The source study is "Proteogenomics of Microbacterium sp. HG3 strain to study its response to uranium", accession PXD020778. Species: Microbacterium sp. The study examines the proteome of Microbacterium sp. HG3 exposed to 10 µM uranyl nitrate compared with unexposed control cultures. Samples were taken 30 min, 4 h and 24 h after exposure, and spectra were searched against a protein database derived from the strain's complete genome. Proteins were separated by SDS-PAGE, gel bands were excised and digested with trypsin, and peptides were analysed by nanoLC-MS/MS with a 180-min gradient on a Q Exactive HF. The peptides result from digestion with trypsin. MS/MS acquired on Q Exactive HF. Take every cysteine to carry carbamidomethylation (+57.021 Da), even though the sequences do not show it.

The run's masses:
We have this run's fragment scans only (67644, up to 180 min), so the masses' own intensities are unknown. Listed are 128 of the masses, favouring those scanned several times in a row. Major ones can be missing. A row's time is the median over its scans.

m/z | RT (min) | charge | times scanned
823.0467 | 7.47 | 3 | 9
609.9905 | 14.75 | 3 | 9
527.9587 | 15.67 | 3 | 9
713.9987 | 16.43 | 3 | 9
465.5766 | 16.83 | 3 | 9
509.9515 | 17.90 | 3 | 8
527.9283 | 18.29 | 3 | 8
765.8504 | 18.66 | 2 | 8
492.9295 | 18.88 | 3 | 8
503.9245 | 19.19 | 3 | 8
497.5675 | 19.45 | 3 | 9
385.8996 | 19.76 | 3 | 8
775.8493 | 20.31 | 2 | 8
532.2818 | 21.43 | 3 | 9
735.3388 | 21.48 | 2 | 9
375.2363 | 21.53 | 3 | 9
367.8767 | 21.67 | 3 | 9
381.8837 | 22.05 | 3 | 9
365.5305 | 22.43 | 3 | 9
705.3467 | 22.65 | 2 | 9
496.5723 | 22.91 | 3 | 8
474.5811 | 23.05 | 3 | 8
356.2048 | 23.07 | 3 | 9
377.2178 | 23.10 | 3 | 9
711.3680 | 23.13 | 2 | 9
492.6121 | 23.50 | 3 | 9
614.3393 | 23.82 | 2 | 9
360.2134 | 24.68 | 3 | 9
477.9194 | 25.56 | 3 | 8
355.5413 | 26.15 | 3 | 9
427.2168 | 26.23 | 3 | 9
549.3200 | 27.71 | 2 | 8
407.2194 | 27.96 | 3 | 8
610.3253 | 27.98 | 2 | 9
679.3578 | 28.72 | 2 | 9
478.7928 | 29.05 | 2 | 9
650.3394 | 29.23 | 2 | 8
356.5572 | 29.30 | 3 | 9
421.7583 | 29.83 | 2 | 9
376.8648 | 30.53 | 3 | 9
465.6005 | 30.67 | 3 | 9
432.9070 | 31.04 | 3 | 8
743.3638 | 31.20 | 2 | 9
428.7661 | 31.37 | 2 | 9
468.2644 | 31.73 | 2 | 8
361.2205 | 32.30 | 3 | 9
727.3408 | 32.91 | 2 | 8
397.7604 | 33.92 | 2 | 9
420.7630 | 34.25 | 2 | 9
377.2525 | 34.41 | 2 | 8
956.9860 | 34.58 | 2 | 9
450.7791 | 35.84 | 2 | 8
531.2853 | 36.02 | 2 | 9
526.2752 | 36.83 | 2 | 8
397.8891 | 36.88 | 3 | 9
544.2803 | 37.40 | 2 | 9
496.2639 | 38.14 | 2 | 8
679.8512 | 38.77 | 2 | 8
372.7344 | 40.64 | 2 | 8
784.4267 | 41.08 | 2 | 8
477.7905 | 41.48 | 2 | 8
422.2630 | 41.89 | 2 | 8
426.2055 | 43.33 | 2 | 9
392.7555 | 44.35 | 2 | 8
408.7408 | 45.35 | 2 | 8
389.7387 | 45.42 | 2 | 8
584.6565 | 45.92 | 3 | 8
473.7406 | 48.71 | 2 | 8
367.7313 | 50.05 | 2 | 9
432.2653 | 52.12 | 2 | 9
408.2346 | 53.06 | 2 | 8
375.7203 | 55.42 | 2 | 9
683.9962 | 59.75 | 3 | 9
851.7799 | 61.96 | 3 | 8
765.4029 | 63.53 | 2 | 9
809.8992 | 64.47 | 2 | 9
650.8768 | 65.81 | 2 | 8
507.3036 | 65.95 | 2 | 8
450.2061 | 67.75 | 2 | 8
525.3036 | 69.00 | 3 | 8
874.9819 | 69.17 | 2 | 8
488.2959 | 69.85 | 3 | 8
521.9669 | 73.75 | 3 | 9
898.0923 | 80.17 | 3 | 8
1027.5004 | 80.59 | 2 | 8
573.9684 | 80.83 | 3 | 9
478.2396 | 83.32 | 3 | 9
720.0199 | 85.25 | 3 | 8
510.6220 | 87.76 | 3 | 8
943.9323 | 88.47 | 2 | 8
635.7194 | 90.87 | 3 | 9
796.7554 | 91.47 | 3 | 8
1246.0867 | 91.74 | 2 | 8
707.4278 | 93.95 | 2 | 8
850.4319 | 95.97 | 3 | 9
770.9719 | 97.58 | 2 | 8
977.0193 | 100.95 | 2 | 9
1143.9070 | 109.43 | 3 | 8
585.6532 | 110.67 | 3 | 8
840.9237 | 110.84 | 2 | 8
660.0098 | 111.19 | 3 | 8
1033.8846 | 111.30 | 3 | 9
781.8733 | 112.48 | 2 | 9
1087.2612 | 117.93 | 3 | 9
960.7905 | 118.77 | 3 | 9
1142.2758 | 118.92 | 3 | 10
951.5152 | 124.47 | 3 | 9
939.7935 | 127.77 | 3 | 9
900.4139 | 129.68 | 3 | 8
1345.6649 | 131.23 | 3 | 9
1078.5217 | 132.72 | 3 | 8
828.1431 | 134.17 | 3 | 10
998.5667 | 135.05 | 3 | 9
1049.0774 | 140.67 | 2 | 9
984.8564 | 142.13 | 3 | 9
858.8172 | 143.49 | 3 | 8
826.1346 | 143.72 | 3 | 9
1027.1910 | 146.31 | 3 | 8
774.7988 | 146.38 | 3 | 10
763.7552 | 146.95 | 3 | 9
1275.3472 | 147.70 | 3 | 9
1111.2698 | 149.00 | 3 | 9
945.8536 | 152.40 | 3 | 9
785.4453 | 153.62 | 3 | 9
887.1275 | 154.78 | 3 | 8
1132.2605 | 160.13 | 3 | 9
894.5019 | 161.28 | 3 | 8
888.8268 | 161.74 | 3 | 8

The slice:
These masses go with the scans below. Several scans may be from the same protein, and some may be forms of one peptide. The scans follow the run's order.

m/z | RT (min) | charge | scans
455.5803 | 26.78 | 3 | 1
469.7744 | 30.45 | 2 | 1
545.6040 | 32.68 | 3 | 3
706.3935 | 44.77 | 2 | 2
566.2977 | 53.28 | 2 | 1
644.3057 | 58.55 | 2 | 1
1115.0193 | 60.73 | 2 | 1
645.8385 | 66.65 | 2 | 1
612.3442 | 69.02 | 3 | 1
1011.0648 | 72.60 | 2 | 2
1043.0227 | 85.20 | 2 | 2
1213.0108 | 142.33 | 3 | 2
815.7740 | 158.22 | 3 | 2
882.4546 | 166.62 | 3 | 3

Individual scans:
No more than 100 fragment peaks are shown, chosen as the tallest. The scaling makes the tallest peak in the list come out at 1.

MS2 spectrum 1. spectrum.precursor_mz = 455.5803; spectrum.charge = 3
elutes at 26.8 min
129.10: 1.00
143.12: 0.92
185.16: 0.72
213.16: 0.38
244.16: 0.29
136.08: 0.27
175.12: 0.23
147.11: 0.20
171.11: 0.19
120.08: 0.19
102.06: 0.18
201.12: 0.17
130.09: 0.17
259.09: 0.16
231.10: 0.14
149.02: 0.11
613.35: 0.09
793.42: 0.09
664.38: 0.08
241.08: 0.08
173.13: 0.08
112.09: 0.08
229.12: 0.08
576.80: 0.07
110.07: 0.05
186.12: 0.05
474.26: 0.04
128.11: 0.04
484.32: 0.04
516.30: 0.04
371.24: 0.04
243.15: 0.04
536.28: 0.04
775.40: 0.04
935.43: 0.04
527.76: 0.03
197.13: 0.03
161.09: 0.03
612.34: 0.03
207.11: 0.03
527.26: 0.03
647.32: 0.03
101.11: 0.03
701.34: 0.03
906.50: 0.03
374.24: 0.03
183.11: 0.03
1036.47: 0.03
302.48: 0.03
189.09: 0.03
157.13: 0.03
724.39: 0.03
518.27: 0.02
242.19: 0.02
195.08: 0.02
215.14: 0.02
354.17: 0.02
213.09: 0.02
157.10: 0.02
Matched peaks: y1+ (175.12) | y4+ (516.30) | y9++ (527.26) | y10++ (576.80) | b2+ (213.16) | y6-NH3+ (701.34) | y8-NH3+ (935.43) | y9-NH3+ (1036.47) | a2+ (185.16) | imm. R-NH3 (112.09) | imm. F (120.08) | y9++ 13C (527.76)
Putative IDs:
1) VLVTSFSDANRR, more likely than not, 65%
2) another sequence or form, less likely, 35%

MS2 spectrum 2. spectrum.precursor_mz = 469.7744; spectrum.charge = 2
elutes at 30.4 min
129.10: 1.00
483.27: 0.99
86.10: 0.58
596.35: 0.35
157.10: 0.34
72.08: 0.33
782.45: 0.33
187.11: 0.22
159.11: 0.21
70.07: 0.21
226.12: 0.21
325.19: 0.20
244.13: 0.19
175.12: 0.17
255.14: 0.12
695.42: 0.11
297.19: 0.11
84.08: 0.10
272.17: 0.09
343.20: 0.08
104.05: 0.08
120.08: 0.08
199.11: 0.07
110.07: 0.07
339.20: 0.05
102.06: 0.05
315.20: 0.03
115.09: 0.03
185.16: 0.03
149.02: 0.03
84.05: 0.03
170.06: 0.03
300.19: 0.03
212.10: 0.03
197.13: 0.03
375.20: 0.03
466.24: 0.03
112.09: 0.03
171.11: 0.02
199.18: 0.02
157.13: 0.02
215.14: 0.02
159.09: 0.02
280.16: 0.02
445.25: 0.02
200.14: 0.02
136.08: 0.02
Matched peaks: y1+ (175.12) | y2+ (272.17) | y4+ (483.27) | y5+ (596.35) | y6+ (695.42) | y7+ (782.45) | b2+ (157.10) | b3+ (244.13) | b4+ (343.20) | y2-NH3+ (255.14) | y4-NH3+ (466.24) | b3-H2O+ (226.12) | b4-H2O+ (325.19) | a2+ (129.10) | a4+ (315.20) | internal-VS-CO (159.11) | internal-VS (187.11) | internal-PN (212.10) | internal-SVI (300.19) | imm. P (70.07) | imm. V (72.08) | imm. L/I (86.10) | imm. R-NH3 (112.09)
Putative IDs:
1) GVSVIPNPR, almost certain, 99%

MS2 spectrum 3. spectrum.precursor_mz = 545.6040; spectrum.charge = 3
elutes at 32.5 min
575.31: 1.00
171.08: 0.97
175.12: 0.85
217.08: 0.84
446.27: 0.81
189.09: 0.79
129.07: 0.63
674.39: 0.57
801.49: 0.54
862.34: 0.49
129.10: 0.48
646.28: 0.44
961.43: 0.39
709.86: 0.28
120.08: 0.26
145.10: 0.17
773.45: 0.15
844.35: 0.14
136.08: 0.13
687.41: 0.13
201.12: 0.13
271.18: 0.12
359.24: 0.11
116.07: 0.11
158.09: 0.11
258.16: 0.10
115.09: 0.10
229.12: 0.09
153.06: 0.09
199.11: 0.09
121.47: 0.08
Matched peaks: y1+ (175.12) | y3+ (359.24) | y4+ (446.27) | y5+ (575.31) | y6+ (674.39) | y7+ (773.45) | y13++ (709.86) | b2+ (217.08) | b6+ (646.28) | b8+ (862.34) | b9+ (961.43) | y1-NH3+ (158.09) | y2-NH3+ (271.18) | b8-H2O+ (844.35) | a2+ (189.09) | internal-VE-CO (201.12) | internal-VE (229.12)
Putative IDs:
1) TDGSERTDVVESALR, almost certain, 99%

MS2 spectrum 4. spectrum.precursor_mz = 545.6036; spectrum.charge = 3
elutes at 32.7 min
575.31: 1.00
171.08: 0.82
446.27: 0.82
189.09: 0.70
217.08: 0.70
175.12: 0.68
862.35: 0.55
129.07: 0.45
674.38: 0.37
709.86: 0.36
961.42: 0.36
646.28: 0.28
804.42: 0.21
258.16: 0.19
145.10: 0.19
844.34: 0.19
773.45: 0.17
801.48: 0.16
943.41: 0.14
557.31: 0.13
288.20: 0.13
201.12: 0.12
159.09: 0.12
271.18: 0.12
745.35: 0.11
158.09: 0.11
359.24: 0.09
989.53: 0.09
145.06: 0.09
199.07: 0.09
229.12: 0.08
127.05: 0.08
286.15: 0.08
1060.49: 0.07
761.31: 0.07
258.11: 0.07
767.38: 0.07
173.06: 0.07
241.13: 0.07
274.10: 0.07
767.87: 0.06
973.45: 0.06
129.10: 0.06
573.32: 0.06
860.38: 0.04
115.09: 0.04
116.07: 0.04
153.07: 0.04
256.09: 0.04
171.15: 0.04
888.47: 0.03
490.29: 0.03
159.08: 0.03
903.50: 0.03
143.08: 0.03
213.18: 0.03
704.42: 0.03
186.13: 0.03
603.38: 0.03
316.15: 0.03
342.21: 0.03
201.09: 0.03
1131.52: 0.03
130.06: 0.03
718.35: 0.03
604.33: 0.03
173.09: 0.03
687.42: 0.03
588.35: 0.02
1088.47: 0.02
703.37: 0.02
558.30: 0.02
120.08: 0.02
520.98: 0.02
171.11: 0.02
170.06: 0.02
The same precursor as scan 3 and at about the same time. Recurring here: that scan's b9+, y1+, y3+, y4+, y5+, y6+, y7+ and y13++.
Matched peaks: y1+ (175.12) | y2+ (288.20) | y3+ (359.24) | y4+ (446.27) | y5+ (575.31) | y6+ (674.38) | y7+ (773.45) | y9+ (989.53) | y10++ (573.32) | y13++ (709.86) | y14++ (767.38) | b2+ (217.08) | b3+ (274.10) | b6+ (646.28) | b8+ (862.35) | b9+ (961.42) | b10+ (1060.49) | y1-NH3+ (158.09) | y2-NH3+ (271.18) | y3-NH3+ (342.21) | y5-H2O+ (557.31) | b2-H2O+ (199.07) | b3-H2O+ (256.09) | b8-H2O+ (844.34) | b9-H2O+ (943.41) | a2+ (189.09) | internal-GS-H2O (127.05) | internal-GS (145.06) | internal-SA (159.08) | internal-DG (173.06) | internal-VE-CO (201.12) | internal-VE (229.12) | internal-TDV (316.15)
Putative IDs:
1) TDGSERTDVVESALR, almost certain, 99%

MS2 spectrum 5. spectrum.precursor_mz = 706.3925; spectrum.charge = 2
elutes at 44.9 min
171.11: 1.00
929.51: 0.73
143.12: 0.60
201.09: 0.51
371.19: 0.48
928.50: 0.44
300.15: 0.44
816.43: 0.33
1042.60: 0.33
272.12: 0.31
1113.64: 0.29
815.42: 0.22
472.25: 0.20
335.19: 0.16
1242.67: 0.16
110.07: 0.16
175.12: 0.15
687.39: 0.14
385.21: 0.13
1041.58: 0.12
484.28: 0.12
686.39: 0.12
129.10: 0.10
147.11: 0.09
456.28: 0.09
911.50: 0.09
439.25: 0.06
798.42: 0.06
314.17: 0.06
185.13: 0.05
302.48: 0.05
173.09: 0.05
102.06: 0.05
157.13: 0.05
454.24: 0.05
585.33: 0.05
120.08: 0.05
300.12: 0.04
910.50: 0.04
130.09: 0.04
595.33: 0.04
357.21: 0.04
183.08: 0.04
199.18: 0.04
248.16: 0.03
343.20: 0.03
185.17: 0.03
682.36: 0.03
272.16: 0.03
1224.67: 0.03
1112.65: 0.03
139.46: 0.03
Matched peaks: y1+ (147.11) | y2+ (248.16) | y3+ (335.19) | y4+ (472.25) | y5+ (585.33) | y6+ (686.39) | y7+ (815.42) | y8+ (928.50) | y9+ (1041.58) | b2+ (171.11) | b3+ (300.15) | b4+ (371.19) | b5+ (484.28) | y1-H2O+ (129.10) | y1-NH3+ (130.09) | y4-H2O+ (454.24) | y8-H2O+ (910.50) | a2+ (143.12) | a3+ (272.16) | a4+ (343.20) | a5+ (456.28) | internal-AI-CO (157.13) | internal-AE-CO (173.09) | internal-AE-H2O (183.08) | internal-AI (185.13) | internal-AE (201.09) | internal-AEA (272.12) | internal-EAI (314.17) | internal-AEAI (385.21) | imm. E (102.06) | imm. H (110.07)
Putative IDs:
1) VAEAIIETLHSTK, almost certain, 99%

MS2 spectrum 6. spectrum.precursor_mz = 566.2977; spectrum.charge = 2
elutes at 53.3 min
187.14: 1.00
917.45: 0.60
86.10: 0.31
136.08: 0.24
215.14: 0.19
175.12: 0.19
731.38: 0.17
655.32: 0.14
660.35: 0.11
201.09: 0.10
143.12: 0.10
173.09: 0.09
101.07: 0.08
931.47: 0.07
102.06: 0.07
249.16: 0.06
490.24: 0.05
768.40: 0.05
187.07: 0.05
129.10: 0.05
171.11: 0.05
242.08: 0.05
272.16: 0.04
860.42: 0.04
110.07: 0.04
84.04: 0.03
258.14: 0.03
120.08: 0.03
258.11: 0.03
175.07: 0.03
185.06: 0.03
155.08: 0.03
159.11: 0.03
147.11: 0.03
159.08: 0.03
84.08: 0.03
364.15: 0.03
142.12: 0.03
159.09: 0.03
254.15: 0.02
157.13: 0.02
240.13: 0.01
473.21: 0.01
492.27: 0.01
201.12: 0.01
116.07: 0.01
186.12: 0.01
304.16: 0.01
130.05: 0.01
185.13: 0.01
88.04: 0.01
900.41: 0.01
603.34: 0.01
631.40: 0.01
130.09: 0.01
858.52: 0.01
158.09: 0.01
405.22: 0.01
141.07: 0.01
Matched peaks: y1+ (175.12) | y2+ (304.16) | y3+ (490.24) | y5+ (660.35) | y6+ (731.38) | y7+ (860.42) | y8+ (917.45) | b2+ (215.14) | b3+ (272.16) | y1-NH3+ (158.09) | y3-NH3+ (473.21) | y8-NH3+ (900.41) | b3-H2O+ (254.15) | a2+ (187.14) | internal-LG-CO (143.12) | internal-GE-CO (159.08) | internal-LG (171.11) | internal-EA-CO (173.09) | internal-GE (187.07) | internal-EA (201.09) | internal-GEA (258.11) | imm. E-H2O (84.04) | imm. L/I (86.10) | imm. E (102.06) | imm. W (159.09)
Putative IDs:
1) TLGEAGLWER, highly likely, 90%

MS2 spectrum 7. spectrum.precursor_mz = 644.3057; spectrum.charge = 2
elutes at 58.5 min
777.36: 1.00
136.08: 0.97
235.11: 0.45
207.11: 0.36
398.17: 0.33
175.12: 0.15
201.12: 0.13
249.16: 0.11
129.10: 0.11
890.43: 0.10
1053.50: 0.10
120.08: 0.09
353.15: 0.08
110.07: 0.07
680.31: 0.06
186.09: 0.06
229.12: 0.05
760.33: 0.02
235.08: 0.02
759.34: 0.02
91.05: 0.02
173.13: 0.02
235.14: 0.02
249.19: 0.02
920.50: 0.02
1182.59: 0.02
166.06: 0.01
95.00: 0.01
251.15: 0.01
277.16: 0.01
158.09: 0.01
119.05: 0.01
Matched peaks: y1+ (175.12) | y6+ (680.31) | y7+ (777.36) | y8+ (890.43) | y9+ (1053.50) | b2+ (235.11) | b3+ (398.17) | y1-NH3+ (158.09) | y7-H2O+ (759.34) | y7-NH3+ (760.33) | a2+ (207.11) | internal-YI-CO (249.16) | internal-YI (277.16) | imm. F (120.08) | imm. Y (136.08)
Putative IDs:
1) SFYIPSASMER, almost certain, 99%

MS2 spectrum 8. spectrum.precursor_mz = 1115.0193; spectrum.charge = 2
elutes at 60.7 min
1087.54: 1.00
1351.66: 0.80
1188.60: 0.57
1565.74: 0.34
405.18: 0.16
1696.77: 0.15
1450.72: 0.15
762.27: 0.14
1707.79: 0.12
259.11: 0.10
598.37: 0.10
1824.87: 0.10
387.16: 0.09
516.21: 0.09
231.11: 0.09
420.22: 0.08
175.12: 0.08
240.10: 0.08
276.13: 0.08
Matched peaks: y1+ (175.12) | y4+ (420.22) | y11+ (1087.54) | y12+ (1188.60) | y13+ (1351.66) | y14+ (1450.72) | y15+ (1565.74) | y16+ (1696.77) | y17+ (1824.87) | b2+ (276.13) | b3+ (405.18) | b2-NH3+ (259.11) | b3-H2O+ (387.16) | b4-NH3+ (516.21) | b6-NH3+ (762.27)
Putative IDs:
1) QFEQMDVYTPNTANGISSAR, almost certain, 99%

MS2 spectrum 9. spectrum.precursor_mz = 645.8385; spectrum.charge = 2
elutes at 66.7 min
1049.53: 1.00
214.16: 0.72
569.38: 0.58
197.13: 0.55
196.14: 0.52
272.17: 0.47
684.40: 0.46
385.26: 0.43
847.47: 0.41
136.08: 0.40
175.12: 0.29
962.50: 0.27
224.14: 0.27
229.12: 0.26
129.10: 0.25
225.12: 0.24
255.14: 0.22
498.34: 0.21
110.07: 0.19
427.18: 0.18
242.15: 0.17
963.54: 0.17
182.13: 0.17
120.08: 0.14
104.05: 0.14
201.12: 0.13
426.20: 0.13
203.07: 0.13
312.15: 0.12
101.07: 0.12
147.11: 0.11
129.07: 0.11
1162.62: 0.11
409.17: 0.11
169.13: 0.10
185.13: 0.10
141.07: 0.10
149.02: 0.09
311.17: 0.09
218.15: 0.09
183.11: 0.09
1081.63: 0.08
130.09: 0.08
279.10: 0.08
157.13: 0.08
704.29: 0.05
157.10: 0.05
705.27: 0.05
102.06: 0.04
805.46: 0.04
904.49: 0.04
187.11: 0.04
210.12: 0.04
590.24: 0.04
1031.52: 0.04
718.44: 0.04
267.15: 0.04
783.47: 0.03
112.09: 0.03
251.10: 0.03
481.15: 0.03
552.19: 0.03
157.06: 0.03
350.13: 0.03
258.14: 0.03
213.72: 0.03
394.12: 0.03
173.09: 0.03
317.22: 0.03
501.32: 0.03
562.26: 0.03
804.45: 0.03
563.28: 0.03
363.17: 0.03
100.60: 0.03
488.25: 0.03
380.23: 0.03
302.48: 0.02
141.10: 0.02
Matched peaks: y1+ (175.12) | y2+ (272.17) | y3+ (385.26) | y4+ (498.34) | y5+ (569.38) | y6+ (684.40) | y7+ (847.47) | y8+ (962.50) | y9+ (1049.53) | y10+ (1162.62) | b2+ (242.15) | y2-NH3+ (255.14) | y9-H2O+ (1031.52) | b2-H2O+ (224.14) | b2-NH3+ (225.12) | b3-H2O+ (311.17) | b3-NH3+ (312.15) | b4-H2O+ (426.20) | b4-NH3+ (427.18) | b5-NH3+ (590.24) | b6-H2O+ (704.29) | b6-NH3+ (705.27) | a1+ (101.07) | a2+ (214.16) | internal-AI-CO (157.13) | internal-LS-H2O (183.11) | internal-AI (185.13) | internal-LS (201.12) | internal-SD (203.07) | internal-DY-CO (251.10) | internal-DY (279.10) | internal-YDA (350.13) | internal-DYD (394.12) | internal-SDYD (481.15) | imm. R-NH3 (112.09) | imm. Y (136.08)
Putative IDs:
1) QLSDYDAILPR, almost certain, 99%

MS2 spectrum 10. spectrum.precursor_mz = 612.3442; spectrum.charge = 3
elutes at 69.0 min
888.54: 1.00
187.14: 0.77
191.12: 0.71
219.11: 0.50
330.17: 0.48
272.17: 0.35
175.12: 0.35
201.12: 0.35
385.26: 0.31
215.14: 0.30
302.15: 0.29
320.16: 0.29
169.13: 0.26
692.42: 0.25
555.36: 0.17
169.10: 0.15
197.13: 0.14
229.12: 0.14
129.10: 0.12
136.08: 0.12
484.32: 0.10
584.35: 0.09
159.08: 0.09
Matched peaks: y1+ (175.12) | y2+ (272.17) | y3+ (385.26) | y4+ (484.32) | y5+ (555.36) | y6+ (692.42) | y8+ (888.54) | b2+ (219.11) | b3+ (320.16) | b3-H2O+ (302.15) | a2+ (191.12) | internal-TG (159.08) | internal-PV-CO (169.13) | internal-TL-CO (187.14) | internal-PV (197.13) | internal-LD-CO (201.12) | internal-TL (215.14) | internal-LD (229.12) | internal-TLD (330.17)
Putative IDs:
1) FATLDLTGQPVHAVIPR, almost certain, 99%

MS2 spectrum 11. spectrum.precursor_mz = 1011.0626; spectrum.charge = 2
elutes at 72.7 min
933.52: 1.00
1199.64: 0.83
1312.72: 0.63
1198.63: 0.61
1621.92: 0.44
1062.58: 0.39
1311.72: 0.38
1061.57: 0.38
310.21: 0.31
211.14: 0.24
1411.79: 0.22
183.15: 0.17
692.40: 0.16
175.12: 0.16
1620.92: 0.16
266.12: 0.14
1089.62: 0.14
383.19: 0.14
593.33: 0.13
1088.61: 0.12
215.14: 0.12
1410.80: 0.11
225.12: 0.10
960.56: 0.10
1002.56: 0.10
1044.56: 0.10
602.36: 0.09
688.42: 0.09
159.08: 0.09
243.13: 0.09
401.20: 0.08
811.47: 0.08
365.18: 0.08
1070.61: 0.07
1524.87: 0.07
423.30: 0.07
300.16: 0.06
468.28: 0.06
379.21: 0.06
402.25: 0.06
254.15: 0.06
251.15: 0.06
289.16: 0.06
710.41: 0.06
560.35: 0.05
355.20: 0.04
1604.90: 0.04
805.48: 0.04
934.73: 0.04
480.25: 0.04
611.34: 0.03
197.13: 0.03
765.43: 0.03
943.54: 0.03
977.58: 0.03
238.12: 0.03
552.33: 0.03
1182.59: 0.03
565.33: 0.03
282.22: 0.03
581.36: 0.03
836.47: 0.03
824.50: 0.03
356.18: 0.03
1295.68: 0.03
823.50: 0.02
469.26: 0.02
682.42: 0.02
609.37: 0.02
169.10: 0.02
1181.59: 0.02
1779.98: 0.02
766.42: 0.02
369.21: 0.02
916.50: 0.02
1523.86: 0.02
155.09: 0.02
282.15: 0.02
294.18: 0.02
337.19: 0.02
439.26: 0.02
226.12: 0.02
Matched peaks: y1+ (175.12) | y2+ (289.16) | y3+ (402.25) | y5+ (602.36) | y6+ (765.43) | y7+ (836.47) | y8+ (933.52) | y9+ (1061.57) | y10+ (1198.63) | y11+ (1311.72) | y12+ (1410.80) | y13+ (1523.86) | y14+ (1620.92) | b2+ (243.13) | b3+ (300.16) | b4+ (401.20) | b6+ (611.34) | b7+ (710.41) | b8+ (823.50) | b9+ (960.56) | b10+ (1088.61) | b11++ (593.33) | y8-NH3+ (916.50) | y9-NH3+ (1044.56) | y10-NH3+ (1181.59) | b2-H2O+ (225.12) | b3-H2O+ (282.15) | b4-H2O+ (383.19) | b5-H2O+ (480.25) | b7-H2O+ (692.40) | b8-H2O+ (805.48) | b10-H2O+ (1070.61) | a2+ (215.14) | parent-NH3++ (1002.56) | internal-GT (159.08) | internal-PA (169.10) | internal-PL-CO (183.15) | internal-PL (211.14) | internal-IH (251.15) | internal-HQ (266.12) | internal-PLV (310.21) | internal-LGTP (369.21) | internal-IHQ (379.21) | internal-PLVI (423.30) | internal-PLVIH (560.35) | internal-PLVIHQ (688.42) | y9+ 13C (1062.58) | y10-NH3+ 13C (1182.59) | y10+ 13C (1199.64)
Putative IDs:
1) ELGTPLVIHQPAYSILNR, almost certain, 99%

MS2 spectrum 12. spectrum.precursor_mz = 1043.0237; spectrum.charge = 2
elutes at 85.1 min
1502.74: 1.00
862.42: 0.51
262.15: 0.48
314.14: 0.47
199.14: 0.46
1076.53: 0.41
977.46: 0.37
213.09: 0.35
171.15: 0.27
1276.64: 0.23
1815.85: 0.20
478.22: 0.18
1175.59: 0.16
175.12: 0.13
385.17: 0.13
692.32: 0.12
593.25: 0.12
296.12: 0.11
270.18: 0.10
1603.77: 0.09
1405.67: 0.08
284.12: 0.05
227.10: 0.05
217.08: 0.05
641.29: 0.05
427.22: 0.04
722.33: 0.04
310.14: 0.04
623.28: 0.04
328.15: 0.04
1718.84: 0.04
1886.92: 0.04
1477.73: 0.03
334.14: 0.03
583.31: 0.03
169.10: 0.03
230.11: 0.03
Matched peaks: y1+ (175.12) | y2+ (262.15) | y4+ (478.22) | y5+ (593.25) | y6+ (692.32) | y8+ (862.42) | y9+ (977.46) | y10+ (1076.53) | y11+ (1175.59) | y12+ (1276.64) | y13+ (1405.67) | y14+ (1502.74) | y15+ (1603.77) | y17+ (1815.85) | y18+ (1886.92) | b2+ (199.14) | b3+ (270.18) | b6+ (583.31) | a2+ (171.15) | internal-AP (169.10) | internal-PD (213.09) | internal-DT (217.08) | internal-PE (227.10) | internal-APD (284.12) | internal-PDT-H2O (296.12) | internal-TPE-H2O (310.14) | internal-PDT (314.14) | internal-TPE (328.15) | internal-APDT (385.17)
Putative IDs:
1) VVAPDTPETVVDGLVDTDSR, almost certain, 99%

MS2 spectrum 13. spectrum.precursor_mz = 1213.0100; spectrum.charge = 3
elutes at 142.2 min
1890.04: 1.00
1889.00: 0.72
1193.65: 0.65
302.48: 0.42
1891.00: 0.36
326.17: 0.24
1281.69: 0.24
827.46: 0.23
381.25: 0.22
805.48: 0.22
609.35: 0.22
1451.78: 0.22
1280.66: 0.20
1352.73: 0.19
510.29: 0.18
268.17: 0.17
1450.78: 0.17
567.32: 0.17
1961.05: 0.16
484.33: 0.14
Matched peaks: y4+ (484.33) | y7+ (805.48) | y11+ (1193.65) | y12+ (1280.66) | y14+ (1450.78) | y18+ (1889.00) | b5+ (510.29) | internal-LGP (268.17) | internal-EVP (326.17) | internal-LGPL (381.25) | y14+ 13C (1451.78)
Putative IDs:
1) LELGPLAEVPAVLVEFAPEVIVASPGFSPSHPVIR, about even, 60%
2) another sequence or form, about even, 40%

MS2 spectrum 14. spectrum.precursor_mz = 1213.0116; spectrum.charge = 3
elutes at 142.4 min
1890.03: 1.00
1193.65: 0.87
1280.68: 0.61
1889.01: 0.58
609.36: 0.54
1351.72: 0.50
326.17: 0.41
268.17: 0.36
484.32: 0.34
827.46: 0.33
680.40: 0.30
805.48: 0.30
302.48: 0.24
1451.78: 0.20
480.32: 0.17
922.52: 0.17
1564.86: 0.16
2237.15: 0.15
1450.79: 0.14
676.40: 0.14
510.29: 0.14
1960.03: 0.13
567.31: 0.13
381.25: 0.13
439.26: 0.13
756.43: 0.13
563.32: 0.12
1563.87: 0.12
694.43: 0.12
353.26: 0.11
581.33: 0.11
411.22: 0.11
Matched peaks: y4+ (484.32) | y7+ (805.48) | y11+ (1193.65) | y12+ (1280.68) | y13+ (1351.72) | y14+ (1450.79) | y15+ (1563.87) | y18+ (1889.01) | y19+ (1960.03) | b5+ (510.29) | b7+ (694.43) | b9+ (922.52) | b7-H2O+ (676.40) | internal-LGP (268.17) | internal-EVP (326.17) | internal-LGPL (381.25) | internal-PLAE (411.22) | internal-PAVLV (480.32) | internal-PAVLVE (609.36)
Putative IDs:
1) LELGPLAEVPAVLVEFAPEVIVASPGFSPSHPVIR, highly likely, 90%

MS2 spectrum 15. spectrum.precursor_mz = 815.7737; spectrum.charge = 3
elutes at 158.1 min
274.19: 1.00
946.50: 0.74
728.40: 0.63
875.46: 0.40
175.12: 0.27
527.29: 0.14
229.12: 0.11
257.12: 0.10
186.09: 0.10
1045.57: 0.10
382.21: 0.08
Matched peaks: y1+ (175.12) | y2+ (274.19) | y6+ (728.40) | y7+ (875.46) | y8+ (946.50) | y9+ (1045.57) | b2+ (229.12) | b6+ (527.29) | internal-GQ (186.09) | internal-AGQ (257.12)
Putative IDs:
1) LDVAGAIIDYIAGQVAFPEIDVR, highly likely, 90%

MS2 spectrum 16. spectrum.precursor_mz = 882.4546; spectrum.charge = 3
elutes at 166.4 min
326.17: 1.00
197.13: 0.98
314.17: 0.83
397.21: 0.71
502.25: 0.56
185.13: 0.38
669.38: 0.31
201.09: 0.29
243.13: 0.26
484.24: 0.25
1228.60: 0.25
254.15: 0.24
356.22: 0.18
Matched peaks: y5+ (502.25) | b2+ (185.13) | b3+ (314.17) | b6+ (669.38) | b11+ (1228.60) | y5-H2O+ (484.24) | internal-PV (197.13) | internal-AE (201.09) | internal-EL (243.13) | internal-PVE (326.17) | internal-LEI (356.22) | internal-APVE (397.21)
Putative IDs:
1) IAELEITEAEEFAVTAIELAPVEAS, about even, 60%
2) another sequence or form, about even, 40%

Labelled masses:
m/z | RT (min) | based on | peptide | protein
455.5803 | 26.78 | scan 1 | VLVTSFSDANRR (uncertain) | -
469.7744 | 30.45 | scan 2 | GVSVIPNPR | RimK family alpha-L-glutamate ligase (A0ACD4BB04)
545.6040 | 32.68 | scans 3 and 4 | TDGSERTDVVESALR | -
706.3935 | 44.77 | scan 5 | VAEAIIETLHSTK | RimK family alpha-L-glutamate ligase (A0ACD4BB04)
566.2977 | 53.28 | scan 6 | TLGEAGLWER | RimK family alpha-L-glutamate ligase (A0ACD4BB04)
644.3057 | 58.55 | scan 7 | SFYIPSASMER | lepB
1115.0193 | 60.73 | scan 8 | QFEQMDVYTPNTANGISSAR | RimK family alpha-L-glutamate ligase (A0ACD4BB04)
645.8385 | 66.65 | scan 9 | QLSDYDAILPR | RimK family alpha-L-glutamate ligase (A0ACD4BB04)
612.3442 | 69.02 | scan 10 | FATLDLTGQPVHAVIPR | -
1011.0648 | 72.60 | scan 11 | ELGTPLVIHQPAYSILNR | -
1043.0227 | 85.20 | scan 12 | VVAPDTPETVVDGLVDTDSR | -
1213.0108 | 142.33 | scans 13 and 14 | LELGPLAEVPAVLVEFAPEVIVASPGFSPSHPVIR | -
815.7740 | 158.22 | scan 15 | LDVAGAIIDYIAGQVAFPEIDVR | RimK family alpha-L-glutamate ligase (A0ACD4BB04)
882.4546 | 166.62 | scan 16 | IAELEITEAEEFAVTAIELAPVEAS (uncertain) | -

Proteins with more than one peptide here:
- Scans 2, 5, 6, 8, 9 and 15: 6 peptides of RimK family alpha-L-glutamate ligase (NMQ05_08345, A0ACD4BB04, Microbacterium maritypicum). These scans cover residues 54-64, 79-98, 159-171, 276-298, 324-333 and 343-351 of its 395 residues.